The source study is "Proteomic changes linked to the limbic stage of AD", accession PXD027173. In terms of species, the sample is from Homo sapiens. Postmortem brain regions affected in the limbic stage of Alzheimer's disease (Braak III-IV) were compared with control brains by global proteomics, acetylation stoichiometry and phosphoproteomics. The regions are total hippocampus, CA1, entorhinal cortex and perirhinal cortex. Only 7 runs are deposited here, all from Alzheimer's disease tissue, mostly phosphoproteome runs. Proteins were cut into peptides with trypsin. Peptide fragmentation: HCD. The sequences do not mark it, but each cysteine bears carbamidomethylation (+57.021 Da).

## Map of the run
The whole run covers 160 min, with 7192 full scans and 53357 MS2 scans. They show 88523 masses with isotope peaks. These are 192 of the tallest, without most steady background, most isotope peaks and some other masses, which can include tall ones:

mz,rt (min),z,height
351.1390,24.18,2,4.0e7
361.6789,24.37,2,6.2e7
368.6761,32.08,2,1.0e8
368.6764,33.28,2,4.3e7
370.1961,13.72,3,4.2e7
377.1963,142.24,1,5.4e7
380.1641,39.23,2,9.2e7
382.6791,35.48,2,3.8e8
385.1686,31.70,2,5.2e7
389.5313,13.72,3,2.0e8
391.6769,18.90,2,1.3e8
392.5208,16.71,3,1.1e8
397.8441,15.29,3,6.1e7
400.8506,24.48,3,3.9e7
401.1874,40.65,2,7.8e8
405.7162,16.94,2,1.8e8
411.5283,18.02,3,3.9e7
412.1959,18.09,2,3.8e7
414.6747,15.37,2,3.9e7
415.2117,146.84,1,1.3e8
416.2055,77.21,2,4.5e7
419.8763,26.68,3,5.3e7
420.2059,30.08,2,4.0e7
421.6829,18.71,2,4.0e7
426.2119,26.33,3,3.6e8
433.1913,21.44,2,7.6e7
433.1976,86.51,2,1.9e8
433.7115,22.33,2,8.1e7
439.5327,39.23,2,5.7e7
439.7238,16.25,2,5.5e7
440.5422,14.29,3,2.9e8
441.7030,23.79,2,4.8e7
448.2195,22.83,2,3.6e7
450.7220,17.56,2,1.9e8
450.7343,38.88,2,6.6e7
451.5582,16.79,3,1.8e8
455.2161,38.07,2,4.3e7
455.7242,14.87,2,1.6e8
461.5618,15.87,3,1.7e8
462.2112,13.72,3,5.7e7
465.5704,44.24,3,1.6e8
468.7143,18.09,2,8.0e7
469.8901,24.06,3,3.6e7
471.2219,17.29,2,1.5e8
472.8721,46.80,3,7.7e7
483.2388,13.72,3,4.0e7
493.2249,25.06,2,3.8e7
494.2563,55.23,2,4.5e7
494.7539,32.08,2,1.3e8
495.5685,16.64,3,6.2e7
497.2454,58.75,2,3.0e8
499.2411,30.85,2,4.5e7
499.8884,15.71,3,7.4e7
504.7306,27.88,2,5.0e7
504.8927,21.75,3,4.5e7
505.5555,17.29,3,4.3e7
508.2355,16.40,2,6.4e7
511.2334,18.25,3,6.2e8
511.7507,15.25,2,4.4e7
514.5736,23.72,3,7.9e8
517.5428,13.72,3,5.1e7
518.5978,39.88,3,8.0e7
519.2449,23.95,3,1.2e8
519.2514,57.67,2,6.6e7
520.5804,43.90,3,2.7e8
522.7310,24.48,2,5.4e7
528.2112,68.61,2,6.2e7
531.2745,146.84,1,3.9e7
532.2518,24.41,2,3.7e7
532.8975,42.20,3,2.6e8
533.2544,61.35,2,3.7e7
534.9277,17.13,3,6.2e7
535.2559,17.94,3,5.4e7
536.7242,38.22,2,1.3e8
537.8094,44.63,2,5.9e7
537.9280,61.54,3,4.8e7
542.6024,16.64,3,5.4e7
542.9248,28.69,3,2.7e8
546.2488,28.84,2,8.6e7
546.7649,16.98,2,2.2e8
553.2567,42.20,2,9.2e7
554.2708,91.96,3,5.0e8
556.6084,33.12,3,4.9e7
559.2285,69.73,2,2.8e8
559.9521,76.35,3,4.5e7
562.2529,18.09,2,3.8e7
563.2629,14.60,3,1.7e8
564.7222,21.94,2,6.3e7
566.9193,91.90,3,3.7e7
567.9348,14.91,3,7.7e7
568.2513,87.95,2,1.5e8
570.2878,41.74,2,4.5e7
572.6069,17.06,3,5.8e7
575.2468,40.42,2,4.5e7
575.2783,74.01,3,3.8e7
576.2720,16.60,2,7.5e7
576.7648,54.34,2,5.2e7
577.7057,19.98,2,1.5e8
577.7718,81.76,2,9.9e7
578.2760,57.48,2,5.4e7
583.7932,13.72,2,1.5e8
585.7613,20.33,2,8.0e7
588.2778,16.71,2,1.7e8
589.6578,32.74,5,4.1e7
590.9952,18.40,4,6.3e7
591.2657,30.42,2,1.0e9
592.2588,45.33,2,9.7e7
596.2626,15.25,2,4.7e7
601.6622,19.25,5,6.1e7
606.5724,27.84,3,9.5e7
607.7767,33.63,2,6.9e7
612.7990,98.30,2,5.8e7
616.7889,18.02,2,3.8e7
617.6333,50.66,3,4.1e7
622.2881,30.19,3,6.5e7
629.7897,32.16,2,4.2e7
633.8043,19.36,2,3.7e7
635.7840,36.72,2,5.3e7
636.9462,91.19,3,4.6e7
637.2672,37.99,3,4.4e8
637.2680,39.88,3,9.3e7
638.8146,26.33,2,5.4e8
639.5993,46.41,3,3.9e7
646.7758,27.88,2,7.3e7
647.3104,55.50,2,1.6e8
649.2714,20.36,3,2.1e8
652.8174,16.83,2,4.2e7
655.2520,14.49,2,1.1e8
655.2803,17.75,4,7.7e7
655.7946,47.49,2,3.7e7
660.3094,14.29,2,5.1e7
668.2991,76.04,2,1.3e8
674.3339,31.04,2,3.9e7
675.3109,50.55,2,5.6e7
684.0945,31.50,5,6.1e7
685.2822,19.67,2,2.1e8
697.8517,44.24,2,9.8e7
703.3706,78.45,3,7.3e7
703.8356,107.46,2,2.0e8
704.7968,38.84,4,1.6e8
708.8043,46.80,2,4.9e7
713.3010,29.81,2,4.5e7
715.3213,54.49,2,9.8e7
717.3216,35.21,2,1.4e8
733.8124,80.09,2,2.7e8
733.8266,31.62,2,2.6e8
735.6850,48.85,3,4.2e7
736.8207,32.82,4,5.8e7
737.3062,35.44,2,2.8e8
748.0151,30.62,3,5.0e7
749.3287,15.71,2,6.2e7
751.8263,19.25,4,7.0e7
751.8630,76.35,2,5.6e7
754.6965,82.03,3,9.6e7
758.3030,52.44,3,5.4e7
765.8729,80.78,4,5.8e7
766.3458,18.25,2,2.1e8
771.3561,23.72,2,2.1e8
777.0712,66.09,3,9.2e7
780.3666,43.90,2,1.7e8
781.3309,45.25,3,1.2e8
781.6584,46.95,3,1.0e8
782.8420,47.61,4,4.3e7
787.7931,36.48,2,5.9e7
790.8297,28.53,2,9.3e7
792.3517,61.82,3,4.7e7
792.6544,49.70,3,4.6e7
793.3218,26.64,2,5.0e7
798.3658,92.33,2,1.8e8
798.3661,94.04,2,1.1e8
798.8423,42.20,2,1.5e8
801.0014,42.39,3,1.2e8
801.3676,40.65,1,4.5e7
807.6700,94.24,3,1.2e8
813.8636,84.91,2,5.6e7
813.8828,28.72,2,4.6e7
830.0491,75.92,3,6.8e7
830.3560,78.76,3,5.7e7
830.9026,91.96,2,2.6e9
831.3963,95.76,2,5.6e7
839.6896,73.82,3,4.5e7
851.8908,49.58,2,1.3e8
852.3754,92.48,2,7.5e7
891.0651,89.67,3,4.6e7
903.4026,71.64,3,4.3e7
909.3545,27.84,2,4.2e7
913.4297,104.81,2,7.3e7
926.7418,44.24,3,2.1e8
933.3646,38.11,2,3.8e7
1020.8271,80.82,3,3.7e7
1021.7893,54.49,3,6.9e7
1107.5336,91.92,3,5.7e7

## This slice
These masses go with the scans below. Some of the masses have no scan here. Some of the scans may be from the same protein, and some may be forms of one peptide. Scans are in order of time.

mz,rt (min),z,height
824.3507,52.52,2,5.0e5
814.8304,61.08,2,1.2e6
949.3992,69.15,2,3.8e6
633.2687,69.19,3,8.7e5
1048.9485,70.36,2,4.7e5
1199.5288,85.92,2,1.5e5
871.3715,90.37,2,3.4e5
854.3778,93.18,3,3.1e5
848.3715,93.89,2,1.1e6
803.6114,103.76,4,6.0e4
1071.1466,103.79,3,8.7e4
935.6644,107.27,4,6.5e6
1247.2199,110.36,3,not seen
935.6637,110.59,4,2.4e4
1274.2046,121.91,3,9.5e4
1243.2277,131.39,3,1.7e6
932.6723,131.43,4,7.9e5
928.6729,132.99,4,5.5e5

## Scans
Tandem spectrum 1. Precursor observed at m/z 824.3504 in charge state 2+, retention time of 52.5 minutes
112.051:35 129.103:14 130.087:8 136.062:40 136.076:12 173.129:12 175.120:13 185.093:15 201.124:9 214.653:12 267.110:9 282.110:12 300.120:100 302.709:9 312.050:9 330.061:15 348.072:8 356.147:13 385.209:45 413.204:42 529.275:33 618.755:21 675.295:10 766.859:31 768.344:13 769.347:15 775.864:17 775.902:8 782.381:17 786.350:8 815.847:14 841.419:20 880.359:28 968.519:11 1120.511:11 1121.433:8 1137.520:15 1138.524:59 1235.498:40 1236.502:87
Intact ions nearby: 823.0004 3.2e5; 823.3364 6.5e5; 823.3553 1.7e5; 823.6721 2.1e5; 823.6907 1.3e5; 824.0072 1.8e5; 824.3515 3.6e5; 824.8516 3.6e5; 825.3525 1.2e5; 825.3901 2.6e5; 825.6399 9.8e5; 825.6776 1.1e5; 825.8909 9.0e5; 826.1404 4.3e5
Best match: PSDLPEEPSS[Phospho]PQER (confidence 70%); PSDLPEEPS[Phospho]SPQER (confidence 15%)
The doubt is over which residue is modified.
Peak identities, taking the likeliest candidate: y1 175.120; b2 185.093; b3-H2O 282.110; b3 300.120; internal PEE 356.147; a4 385.209; b4 413.204; y4 529.275; b7 768.344; y7-H3PO4 782.381; y7 880.359; y10-H3PO4 1137.520; y10 1235.498

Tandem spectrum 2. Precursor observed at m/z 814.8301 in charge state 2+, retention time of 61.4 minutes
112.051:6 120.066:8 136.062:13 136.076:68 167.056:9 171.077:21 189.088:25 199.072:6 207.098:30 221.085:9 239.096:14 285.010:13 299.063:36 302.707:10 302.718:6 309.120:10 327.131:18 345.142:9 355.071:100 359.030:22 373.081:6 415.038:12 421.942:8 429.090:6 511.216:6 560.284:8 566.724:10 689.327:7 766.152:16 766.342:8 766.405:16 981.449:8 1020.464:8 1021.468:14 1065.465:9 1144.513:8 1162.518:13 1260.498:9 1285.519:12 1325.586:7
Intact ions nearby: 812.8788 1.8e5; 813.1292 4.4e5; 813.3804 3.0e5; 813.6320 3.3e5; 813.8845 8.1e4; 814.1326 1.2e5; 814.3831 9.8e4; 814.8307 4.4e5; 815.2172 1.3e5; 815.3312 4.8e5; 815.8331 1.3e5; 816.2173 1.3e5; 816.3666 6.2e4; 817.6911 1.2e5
Best match: ESQPS[Phospho]PPAQEAGYST (confidence 85%)
Peak identities: y1 120.066; Y immonium 136.076; a2 189.088; b2-H2O 199.072; y2 207.098; b3-H2O 327.131; b3 345.142; b5-H3PO4 511.216; y10 1020.464

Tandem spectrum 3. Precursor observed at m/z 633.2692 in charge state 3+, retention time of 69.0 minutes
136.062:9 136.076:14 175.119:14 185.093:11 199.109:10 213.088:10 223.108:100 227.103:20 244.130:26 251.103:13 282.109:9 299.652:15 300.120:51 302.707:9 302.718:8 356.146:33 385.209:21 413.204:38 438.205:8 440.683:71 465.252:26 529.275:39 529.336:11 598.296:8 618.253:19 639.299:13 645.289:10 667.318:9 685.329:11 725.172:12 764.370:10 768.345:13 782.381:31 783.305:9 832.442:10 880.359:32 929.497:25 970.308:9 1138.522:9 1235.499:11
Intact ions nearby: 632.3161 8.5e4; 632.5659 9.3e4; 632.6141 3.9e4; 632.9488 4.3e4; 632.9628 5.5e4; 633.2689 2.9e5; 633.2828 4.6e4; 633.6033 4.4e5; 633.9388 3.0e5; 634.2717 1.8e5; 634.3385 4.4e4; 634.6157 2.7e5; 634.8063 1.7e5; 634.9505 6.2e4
Best match: SYPSDLPEEPSS[Phospho]PQER (confidence 90%)
Peak identities: Y immonium 136.076; y1 175.119; internal PS 185.093; internal PE-CO 199.109; a2 223.108; internal PE 227.103; b2 251.103; internal PSD-H2O 282.109; y5-H3PO4++ 299.652; internal PSD 300.120; internal PEE 356.146; internal PSDL 413.204; y7++ 440.683; y4 529.275; y5-H3PO4 598.296; y10++ 618.253; internal PSDLPE 639.299; b6-H2O 645.289; y6-H3PO4 685.329; y7-H3PO4 782.381; y6 783.305; y7 880.359; y10 1235.499

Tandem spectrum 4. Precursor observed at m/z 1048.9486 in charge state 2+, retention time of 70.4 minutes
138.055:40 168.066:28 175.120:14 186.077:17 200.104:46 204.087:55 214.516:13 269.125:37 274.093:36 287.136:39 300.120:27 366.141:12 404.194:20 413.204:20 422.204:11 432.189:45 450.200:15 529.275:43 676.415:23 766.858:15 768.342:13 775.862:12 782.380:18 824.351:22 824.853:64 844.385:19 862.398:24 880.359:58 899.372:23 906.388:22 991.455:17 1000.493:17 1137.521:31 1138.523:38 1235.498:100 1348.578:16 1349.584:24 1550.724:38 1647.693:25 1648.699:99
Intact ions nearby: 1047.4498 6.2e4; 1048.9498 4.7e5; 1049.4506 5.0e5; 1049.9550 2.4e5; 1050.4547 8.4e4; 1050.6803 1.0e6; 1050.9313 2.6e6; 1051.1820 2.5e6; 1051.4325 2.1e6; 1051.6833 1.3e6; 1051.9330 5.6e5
Against scan 3, this peptide measures about 199.10 Da heavier. Shared peaks include scan 3's y1, y4, y7 and y10. Moved by the same mass: that scan's b2 to 450.200 (b4 here).
Best match: AQSYPSDLPEEPSS[Phospho]PQER (confidence 75%); AQSYPSDLPEEPS[Phospho]SPQER (confidence 10%)
The doubt is over which residue is modified.
Peak identities, taking the likeliest candidate: y1 175.120; b2 200.104; b3-H2O 269.125; b3 287.136; internal PSD 300.120; internal PSDL 413.204; a4 422.204; b4-H2O 432.189; b4 450.200; y4 529.275; y7-H3PO4 782.380; y14++ 824.351; b8-H2O 844.385; b8 862.398; y7 880.359; y10-H3PO4 1137.521; y10-H3PO4 13C 1138.523; y10 1235.498; y11 1348.578; y11 13C 1349.584; y14 1647.693

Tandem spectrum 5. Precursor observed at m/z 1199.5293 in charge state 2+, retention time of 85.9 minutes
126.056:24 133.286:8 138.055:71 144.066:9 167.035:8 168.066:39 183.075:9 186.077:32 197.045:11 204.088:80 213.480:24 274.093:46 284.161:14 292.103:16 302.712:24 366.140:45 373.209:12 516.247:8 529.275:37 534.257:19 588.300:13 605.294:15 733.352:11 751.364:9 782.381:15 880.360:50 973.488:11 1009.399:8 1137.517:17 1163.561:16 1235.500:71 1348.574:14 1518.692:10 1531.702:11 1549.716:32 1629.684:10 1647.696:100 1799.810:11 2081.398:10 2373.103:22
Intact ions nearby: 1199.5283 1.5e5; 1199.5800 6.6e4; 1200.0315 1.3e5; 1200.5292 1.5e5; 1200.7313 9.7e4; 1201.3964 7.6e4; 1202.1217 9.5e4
Against scan 3, the neutral mass is about 500.26 Da heavier. Recurring here: scan 3's y4, y7 and y10. Shifted by that mass: that scan's b2 to 751.364 (b7 here).
Best match: STLAQSYPSDLPEEPSS[Phospho]PQER (confidence 75%); STLAQSYPSDLPEEPS[Phospho]SPQER (confidence 10%)
The doubt is over which residue is modified.
Peak identities, taking the likeliest candidate: b3-H2O 284.161; b4 373.209; y4 529.275; b6 588.300; b7-H2O 733.352; b7 751.364; y7-H3PO4 782.381; y7 880.360; y8 1009.399; y10-H3PO4 1137.517; b11 1163.561; y10 1235.500; y11 1348.574; b14 1518.692; y14-H3PO4 1549.716; y14-H2O 1629.684; y14 1647.696; y16-H3PO4 1799.810

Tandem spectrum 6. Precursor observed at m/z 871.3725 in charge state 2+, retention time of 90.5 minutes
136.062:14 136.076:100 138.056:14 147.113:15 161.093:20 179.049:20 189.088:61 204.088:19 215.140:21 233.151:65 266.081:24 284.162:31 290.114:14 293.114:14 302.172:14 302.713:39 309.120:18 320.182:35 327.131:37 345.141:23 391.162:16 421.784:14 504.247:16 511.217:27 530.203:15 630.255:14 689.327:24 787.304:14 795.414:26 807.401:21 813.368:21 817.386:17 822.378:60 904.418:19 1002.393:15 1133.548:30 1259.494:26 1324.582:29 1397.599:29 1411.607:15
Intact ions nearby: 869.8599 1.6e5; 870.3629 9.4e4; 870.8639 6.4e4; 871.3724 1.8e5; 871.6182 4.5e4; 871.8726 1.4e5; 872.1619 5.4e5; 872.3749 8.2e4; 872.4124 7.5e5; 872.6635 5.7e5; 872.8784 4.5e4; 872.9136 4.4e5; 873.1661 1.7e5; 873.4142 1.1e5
Relative to scan 2, this peptide measures about 113.08 Da heavier. Recurring here: scan 2's b3. Shifted by that mass: scan 2's y1 to 233.151 (y2 here), y2 to 320.182 (y3 here), y10 to 1133.548 (y11 here).
Best match: ESQPS[Phospho]PPAQEAGYSTL (confidence 85%)
Peak identities: Y immonium 136.076; a2 189.088; y2-H2O 215.140; y2 233.151; y3-H2O 302.172; y3 320.182; b3-H2O 327.131; b3 345.141; b5-H3PO4 511.217; internal PS[Phospho]PPA 530.203; precursor-H3PO4++ 822.378; b9-H3PO4 904.418; b9 1002.393; y11 1133.548; b12 1259.494; b13-H3PO4 1324.582; y13 1397.599; b14-H3PO4 1411.607

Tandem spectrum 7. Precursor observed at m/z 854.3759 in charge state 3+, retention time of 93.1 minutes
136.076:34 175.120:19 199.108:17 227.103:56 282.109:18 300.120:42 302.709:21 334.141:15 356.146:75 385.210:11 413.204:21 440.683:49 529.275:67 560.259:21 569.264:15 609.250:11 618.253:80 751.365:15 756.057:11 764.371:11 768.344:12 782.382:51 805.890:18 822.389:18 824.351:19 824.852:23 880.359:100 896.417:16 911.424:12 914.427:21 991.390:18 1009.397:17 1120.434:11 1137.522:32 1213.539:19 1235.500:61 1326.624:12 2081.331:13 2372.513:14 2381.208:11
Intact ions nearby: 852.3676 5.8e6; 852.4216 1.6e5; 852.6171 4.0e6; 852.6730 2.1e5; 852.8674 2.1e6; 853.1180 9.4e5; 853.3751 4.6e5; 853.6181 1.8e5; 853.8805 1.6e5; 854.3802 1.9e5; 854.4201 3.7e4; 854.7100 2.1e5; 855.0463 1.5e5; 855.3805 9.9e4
Against scan 3, the neutral mass is about 663.32 Da heavier. Shared peaks include that scan's y1, y4, y7, y7++, y10 and y10++. Moved by the same mass: scan 3's b2 to 914.427 (b8 here).
Best match: YSTLAQSYPSDLPEEPSS[Phospho]PQER (confidence 75%); YSTLAQSYPSDLPEEPS[Phospho]SPQER (confidence 15%)
The doubt is over which residue is modified.
Peak identities, taking the likeliest candidate: Y immonium 136.076; y1 175.120; internal PE-CO 199.108; internal PE 227.103; internal PSD-H2O 282.109; internal PSD 300.120; b3-H2O 334.141; internal PEE 356.146; internal PSDL 413.204; y7++ 440.683; y4 529.275; y10-H3PO4++ 569.264; y10-H2O++ 609.250; y10++ 618.253; b7 751.365; y7-H3PO4 782.382; y14++ 824.351; y14++ 13C 824.852; y7 880.359; b8-H2O 896.417; y8-H3PO4 911.424; b8 914.427; y8-H2O 991.390; y8 1009.397; y9-H2O 1120.434; y10-H3PO4 1137.522; b11 1213.539; y10 1235.500; b12 1326.624

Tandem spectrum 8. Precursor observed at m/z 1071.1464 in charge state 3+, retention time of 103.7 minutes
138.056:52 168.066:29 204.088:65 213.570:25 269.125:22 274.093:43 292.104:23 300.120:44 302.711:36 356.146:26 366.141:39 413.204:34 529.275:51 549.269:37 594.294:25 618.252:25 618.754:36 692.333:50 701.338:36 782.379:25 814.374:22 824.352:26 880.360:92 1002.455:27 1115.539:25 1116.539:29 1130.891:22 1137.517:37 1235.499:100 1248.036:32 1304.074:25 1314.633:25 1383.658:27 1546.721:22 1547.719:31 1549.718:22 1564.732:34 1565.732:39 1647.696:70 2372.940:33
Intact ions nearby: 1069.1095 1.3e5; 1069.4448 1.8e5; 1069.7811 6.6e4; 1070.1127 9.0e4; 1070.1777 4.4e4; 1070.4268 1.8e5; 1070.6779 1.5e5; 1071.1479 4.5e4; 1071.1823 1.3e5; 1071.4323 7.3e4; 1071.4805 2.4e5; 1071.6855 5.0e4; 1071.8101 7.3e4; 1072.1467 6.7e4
Relative to scan 3, this peptide measures about 1313.63 Da heavier. Recurring here: scan 3's y4, y7, y10 and y10++. Shifted by that mass: that scan's b2 to 1564.732 (b15 here).
Best match: PPAQEAGYSTLAQSYPSDLPEEPSS[Phospho]PQER (confidence 75%); PPAQEAGYSTLAQSYPSDLPEEPS[Phospho]SPQER (confidence 15%)
The doubt is over which residue is modified.
Peak identities, taking the likeliest candidate: internal PSD 300.120; internal PEE 356.146; internal PSDL 413.204; y4 529.275; b6 594.294; y10++ 618.252; y10++ 13C 618.754; y7-H3PO4 782.379; b8 814.374; y14++ 824.352; y7 880.360; b10 1002.455; b11 1115.539; b11 13C 1116.539; y10-H3PO4 1137.517; y10 1235.499; b13 1314.633; b14-H2O 1383.658; b15-H2O 1546.721; b15-NH3 1547.719; y14-H3PO4 1549.718; b15 1564.732; b15 13C 1565.732; y14 1647.696

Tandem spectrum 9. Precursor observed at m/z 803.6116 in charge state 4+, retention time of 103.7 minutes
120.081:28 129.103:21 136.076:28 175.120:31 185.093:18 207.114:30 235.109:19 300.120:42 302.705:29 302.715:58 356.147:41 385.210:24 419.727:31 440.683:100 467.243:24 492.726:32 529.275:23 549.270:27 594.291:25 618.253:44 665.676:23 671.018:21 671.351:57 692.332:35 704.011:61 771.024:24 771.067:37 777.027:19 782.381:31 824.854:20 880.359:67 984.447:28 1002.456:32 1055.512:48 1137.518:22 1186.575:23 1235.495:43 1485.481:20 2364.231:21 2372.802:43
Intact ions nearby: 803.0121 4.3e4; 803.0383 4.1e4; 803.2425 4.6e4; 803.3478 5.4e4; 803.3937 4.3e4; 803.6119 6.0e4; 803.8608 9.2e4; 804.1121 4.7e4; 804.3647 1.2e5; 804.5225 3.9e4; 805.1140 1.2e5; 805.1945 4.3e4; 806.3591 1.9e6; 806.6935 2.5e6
Relative to scan 3, the neutral mass is about 1313.63 Da heavier. The peaks in common include scan 3's y1, y4, y7, y7++, y10 and y10++.
Best match: PPAQEAGYSTLAQSYPSDLPEEPSS[Phospho]PQER (confidence 75%); PPAQEAGYSTLAQSYPSDLPEEPS[Phospho]SPQER (confidence 15%)
The doubt is over which residue is modified.
Peak identities, taking the likeliest candidate: Y immonium 136.076; y1 175.120; internal PSD 300.120; internal PEE 356.147; y7++ 440.683; y4 529.275; b6 594.291; y10++ 618.253; y7-H3PO4 782.381; y7 880.359; b10-H2O 984.447; b10 1002.456; y10-H3PO4 1137.518; b12 1186.575; y10 1235.495

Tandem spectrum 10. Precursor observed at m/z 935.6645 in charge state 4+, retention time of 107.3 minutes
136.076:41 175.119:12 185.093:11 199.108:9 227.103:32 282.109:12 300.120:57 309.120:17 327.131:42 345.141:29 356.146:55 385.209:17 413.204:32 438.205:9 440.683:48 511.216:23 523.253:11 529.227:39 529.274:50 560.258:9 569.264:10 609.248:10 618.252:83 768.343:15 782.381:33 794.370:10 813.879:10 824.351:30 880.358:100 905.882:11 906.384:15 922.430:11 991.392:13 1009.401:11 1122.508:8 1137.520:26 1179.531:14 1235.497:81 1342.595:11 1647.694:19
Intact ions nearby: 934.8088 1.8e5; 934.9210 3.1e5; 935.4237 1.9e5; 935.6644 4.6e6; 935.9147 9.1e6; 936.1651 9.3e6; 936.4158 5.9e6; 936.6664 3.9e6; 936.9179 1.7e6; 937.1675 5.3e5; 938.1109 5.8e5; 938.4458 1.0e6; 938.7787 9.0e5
Against scan 3, this peptide measures about 1841.84 Da heavier. Shared peaks include scan 3's y1, y4, y7, y7++, y10 and y10++.
Best match: ESQPSPPAQEAGYSTLAQSYPSDLPEEPSS[Phospho]PQER (confidence 75%); ESQPSPPAQEAGYSTLAQSYPSDLPEEPS[Phospho]SPQER (confidence 15%)
The doubt is over which residue is modified.
Peak identities, taking the likeliest candidate: Y immonium 136.076; y1 175.119; internal PS 185.093; internal PE-CO 199.108; internal PE 227.103; internal PSD-H2O 282.109; internal PSD 300.120; b3-H2O 327.131; b3 345.141; internal PEE 356.146; internal PSDL 413.204; y7++ 440.683; b5-H2O 511.216; internal PPAQE 523.253; b5 529.227; y4 529.274; y10-H3PO4++ 569.264; b6-NH3 609.248; y10++ 618.252; y7-H3PO4 782.381; b8 794.370; y14++ 824.351; y7 880.358; y15++ 905.882; y15++ 13C 906.384; b9 922.430; y8-H2O 991.392; y8 1009.401; b11 1122.508; y10-H3PO4 1137.520; b12 1179.531; y10 1235.497; b13 1342.595; y14 1647.694

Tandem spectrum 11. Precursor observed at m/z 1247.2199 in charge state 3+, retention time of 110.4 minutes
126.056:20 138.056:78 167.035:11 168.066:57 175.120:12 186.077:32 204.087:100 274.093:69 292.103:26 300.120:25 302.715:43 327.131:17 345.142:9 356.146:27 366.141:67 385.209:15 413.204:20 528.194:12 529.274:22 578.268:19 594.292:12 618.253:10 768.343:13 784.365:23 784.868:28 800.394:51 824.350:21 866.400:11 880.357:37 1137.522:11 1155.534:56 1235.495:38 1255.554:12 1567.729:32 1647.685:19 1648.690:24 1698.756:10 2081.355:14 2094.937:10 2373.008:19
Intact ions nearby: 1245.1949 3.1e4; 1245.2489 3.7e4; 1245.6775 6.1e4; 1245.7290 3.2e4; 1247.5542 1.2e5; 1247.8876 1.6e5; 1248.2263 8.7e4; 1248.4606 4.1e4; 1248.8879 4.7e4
Best match: ESQPS[Phospho]PPAQEAGYSTLAQSYPSDLPEEPSSPQER (confidence 30%); ESQPSPPAQEAGYSTLAQSY[Phospho]PSDLPEEPSSPQER (confidence 10%); ESQPSPPAQEAGY[Phospho]STLAQSYPSDLPEEPSSPQER (confidence 10%)
The doubt is over which residue is modified.
Peak identities, taking the likeliest candidate: y1 175.120; internal PSD 300.120; b3-H2O 327.131; b3 345.142; internal PEE 356.146; internal PSDL 413.204; y4 529.274; y10++ 578.268; internal PPAQEA 594.292; y14++ 784.365; y14++ 13C 784.868; y7 800.394; y10-H2O 1137.522; y10 1155.534; y14 1567.729

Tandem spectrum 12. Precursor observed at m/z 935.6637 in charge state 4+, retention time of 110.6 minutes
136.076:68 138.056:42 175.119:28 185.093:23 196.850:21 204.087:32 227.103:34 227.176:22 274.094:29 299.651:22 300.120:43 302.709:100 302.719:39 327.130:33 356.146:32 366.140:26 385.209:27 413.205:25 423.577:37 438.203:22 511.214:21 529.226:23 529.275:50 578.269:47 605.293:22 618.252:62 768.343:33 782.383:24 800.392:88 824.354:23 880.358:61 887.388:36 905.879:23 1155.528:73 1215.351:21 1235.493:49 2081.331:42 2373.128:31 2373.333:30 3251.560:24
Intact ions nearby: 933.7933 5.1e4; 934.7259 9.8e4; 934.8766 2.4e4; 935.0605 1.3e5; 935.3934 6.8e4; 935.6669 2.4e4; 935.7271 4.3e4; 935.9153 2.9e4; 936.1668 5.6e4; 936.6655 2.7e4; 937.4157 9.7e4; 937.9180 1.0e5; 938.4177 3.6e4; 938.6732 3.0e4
Against scan 3, the neutral mass is about 1841.84 Da heavier. Shared peaks include scan 3's y1, y4, y7, y10 and y10++.
Best match: ESQPSPPAQEAGYSTLAQSYPSDLPEEPSS[Phospho]PQER (confidence 55%)
Peak identities: Y immonium 136.076; y1 175.119; y5-H3PO4++ 299.651; internal PSD 300.120; b3-H2O 327.130; internal PEE 356.146; internal PSDL 413.205; b5-H2O 511.214; b5 529.226; y4 529.275; y10++ 618.252; y7-H3PO4 782.383; y14++ 824.354; y7 880.358; y15++ 905.879; y10 1235.493

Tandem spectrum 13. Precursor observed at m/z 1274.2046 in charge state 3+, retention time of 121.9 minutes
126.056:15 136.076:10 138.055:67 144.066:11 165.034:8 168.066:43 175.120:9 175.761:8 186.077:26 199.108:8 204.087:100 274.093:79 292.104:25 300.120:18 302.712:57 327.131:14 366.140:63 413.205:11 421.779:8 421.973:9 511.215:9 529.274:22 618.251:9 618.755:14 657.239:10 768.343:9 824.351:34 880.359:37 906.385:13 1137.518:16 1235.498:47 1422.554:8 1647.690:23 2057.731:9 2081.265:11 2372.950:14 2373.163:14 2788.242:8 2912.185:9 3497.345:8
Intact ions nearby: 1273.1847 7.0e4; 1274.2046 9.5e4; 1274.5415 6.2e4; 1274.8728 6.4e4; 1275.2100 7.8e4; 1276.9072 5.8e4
Best match: ESQPS[Phospho]PPAQEAGYSTLAQSYPSDLPEEPSS[Phospho]PQER selected as M+1 (confidence 30%); ES[Phospho]QPSPPAQEAGYSTLAQSYPSDLPEEPSS[Phospho]PQER selected as M+1 (confidence 10%); ESQPS[Phospho]PPAQEAGYSTLAQSYPSDLPEEPS[Phospho]SPQER selected as M+1 (confidence 5%)
The doubt is over which residue is modified.
Peak identities, taking the likeliest candidate: Y immonium 136.076; y1 175.120; internal PSD 300.120; b3-H2O 327.131; internal PSDL 413.205; b5-H3PO4 511.215; y4 529.274; y10++ 618.251; y10++ 13C 618.755; y14++ 824.351; y7 880.359; y10-H3PO4 1137.518; y10 1235.498; b13 1422.554; y14 1647.690

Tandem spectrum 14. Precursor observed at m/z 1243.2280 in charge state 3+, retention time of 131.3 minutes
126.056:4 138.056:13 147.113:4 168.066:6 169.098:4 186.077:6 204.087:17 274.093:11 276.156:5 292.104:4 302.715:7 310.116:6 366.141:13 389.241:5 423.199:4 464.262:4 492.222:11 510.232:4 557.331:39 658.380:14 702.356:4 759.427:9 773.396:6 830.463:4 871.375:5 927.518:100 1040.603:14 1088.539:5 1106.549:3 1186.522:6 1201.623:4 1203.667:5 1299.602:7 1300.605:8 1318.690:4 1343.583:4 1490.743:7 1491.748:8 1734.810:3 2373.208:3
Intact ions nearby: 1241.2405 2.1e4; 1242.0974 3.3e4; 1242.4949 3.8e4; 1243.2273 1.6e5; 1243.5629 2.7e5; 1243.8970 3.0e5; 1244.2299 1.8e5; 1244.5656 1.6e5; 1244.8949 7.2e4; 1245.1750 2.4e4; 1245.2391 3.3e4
Best match: GHDLS[Phospho]PLASDILTNTSGSM[Oxidation]DEGDDYLPATTPALEK (confidence 95%)
Peak identities: y1 147.113; internal PA 169.098; y2 276.156; b3-H2O 292.104; b3 310.116; y3 389.241; b4 423.199; y9++ 464.262; b5-H3PO4 492.222; y5 557.331; y6 658.380; b7-H3PO4 702.356; y7 759.427; b8-H3PO4 773.396; y8 830.463; b8 871.375; y9 927.518; y10 1040.603; b11-H3PO4 1088.539; b11 1186.522; b12-H3PO4 1201.623; y11 1203.667; b12 1299.602; b12 13C 1300.605; y12 1318.690; y14 1490.743; y14 13C 1491.748; y16 1734.810

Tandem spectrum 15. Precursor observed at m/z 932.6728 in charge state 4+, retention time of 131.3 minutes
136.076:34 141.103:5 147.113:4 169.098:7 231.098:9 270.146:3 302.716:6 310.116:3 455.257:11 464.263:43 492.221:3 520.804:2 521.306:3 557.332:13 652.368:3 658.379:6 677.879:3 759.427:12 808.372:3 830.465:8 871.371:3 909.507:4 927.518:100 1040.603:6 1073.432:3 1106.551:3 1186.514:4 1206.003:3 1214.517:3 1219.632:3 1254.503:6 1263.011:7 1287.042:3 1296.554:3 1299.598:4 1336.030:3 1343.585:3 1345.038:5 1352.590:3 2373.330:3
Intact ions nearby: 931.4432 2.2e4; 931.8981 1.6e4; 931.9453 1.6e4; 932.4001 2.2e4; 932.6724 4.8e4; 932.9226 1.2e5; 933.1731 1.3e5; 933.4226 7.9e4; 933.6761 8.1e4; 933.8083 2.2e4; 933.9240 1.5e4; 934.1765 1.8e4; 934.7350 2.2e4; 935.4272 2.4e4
Same neutral mass as scan 14, in a different charge state and at about the same time. The peaks in common include that scan's y1, y5, y6, y7, y8, y9, y9++ and y10.
Best match: GHDLS[Phospho]PLASDILTNTSGSM[Oxidation]DEGDDYLPATTPALEK (confidence 90%)
Peak identities: Y immonium 136.076; internal PA-CO 141.103; y1 147.113; internal PA 169.098; internal PAT 270.146; b3 310.116; y9-H2O++ 455.257; y9++ 464.263; b5-H3PO4 492.221; y10++ 520.804; y5 557.332; y6 658.379; y7 759.427; b15++ 808.372; y8 830.465; b8 871.371; y9-H2O 909.507; y9 927.518; y10 1040.603; b10 1073.432; b11 1186.514; b24-NH3++ 1254.503; b24++ 1263.011; b12 1299.598; b25-NH3++ 1336.030

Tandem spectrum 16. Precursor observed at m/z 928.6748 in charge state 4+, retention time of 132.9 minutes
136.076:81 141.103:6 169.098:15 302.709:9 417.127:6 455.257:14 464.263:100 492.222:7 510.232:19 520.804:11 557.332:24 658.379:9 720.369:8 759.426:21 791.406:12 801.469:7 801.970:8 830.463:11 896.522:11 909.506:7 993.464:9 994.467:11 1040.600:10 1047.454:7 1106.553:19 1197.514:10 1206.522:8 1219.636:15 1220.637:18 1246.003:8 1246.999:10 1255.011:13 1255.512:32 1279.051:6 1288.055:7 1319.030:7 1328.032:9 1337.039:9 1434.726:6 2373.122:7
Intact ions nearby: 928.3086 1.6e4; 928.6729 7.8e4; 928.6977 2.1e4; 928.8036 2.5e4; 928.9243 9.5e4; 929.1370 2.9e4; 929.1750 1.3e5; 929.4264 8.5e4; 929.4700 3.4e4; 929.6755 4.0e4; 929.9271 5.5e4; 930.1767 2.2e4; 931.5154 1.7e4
Best match: GHDLSPLASDILTNTS[Phospho]GSMDEGDDYLPATTPALEK (confidence 35%); GHDLSPLASDILTNTSGS[Phospho]MDEGDDYLPATTPALEK (confidence 35%); GHDLSPLASDILTNT[Phospho]SGSMDEGDDYLPATTPALEK (confidence 10%)
The doubt is over which residue is modified.
Peak identities, taking the likeliest candidate: Y immonium 136.076; internal PA-CO 141.103; internal PA 169.098; internal DEGD 417.127; y9-H2O++ 455.257; y9++ 464.263; b5-H2O 492.222; b5 510.232; y10++ 520.804; y5 557.332; y6 658.379; b7 720.369; y7 759.426; b8 791.406; y8 830.463; y9-H2O 909.506; b10 993.464; b10 13C 994.467; y10 1040.600; b11 1106.553; b12 1219.636; b12 13C 1220.637; b24-H2O++ 1246.003; b24++ 1255.011; b24++ 13C 1255.512; b25-NH3++ 1328.032; b14 1434.726

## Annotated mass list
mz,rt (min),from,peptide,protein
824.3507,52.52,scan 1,PSDLPEEPSS[Phospho]PQER (site uncertain),MAP2
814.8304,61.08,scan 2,ESQPS[Phospho]PPAQEAGYST,MAP2
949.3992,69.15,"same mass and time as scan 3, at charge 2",SYPSDLPEEPSS[Phospho]PQER,MAP2
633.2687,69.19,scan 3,SYPSDLPEEPSS[Phospho]PQER,MAP2
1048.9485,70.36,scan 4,AQSYPSDLPEEPSS[Phospho]PQER (site uncertain),MAP2
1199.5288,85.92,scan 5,STLAQSYPSDLPEEPSS[Phospho]PQER (site uncertain),MAP2
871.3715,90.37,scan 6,ESQPS[Phospho]PPAQEAGYSTL,MAP2
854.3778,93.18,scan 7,YSTLAQSYPSDLPEEPSS[Phospho]PQER (site uncertain),MAP2
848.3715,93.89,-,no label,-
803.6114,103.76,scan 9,PPAQEAGYSTLAQSYPSDLPEEPSS[Phospho]PQER (site uncertain),MAP2
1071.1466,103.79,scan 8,PPAQEAGYSTLAQSYPSDLPEEPSS[Phospho]PQER (site uncertain),MAP2
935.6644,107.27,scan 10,ESQPSPPAQEAGYSTLAQSYPSDLPEEPSS[Phospho]PQER (site uncertain),MAP2
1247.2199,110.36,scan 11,ESQPS[Phospho]PPAQEAGYSTLAQSYPSDLPEEPSSPQER (only a guess),"MAP2, if the peptide is right"
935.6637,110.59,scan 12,ESQPSPPAQEAGYSTLAQSYPSDLPEEPSS[Phospho]PQER (uncertain),"MAP2, if the peptide is right"
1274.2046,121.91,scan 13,ESQPS[Phospho]PPAQEAGYSTLAQSYPSDLPEEPSS[Phospho]PQER selected as M+1 (only a guess),"MAP2, if the peptide is right"
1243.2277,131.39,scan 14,GHDLS[Phospho]PLASDILTNTSGSM[Oxidation]DEGDDYLPATTPALEK,MAP2
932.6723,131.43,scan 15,GHDLS[Phospho]PLASDILTNTSGSM[Oxidation]DEGDDYLPATTPALEK,MAP2
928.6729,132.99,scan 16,GHDLSPLASDILTNTS[Phospho]GSMDEGDDYLPATTPALEK (site uncertain),MAP2

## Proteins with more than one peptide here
- Scans 1, 2, 3, 4, 5, 6, 7, 8, 9, 10, 14, 15 and 16: 10 peptides of Microtubule-associated protein 2 (MAP2, P11137). These scans cover residues 625-658 and 721-755 of its 1827 residues. Scans 11, 12 and 13 may belong here too.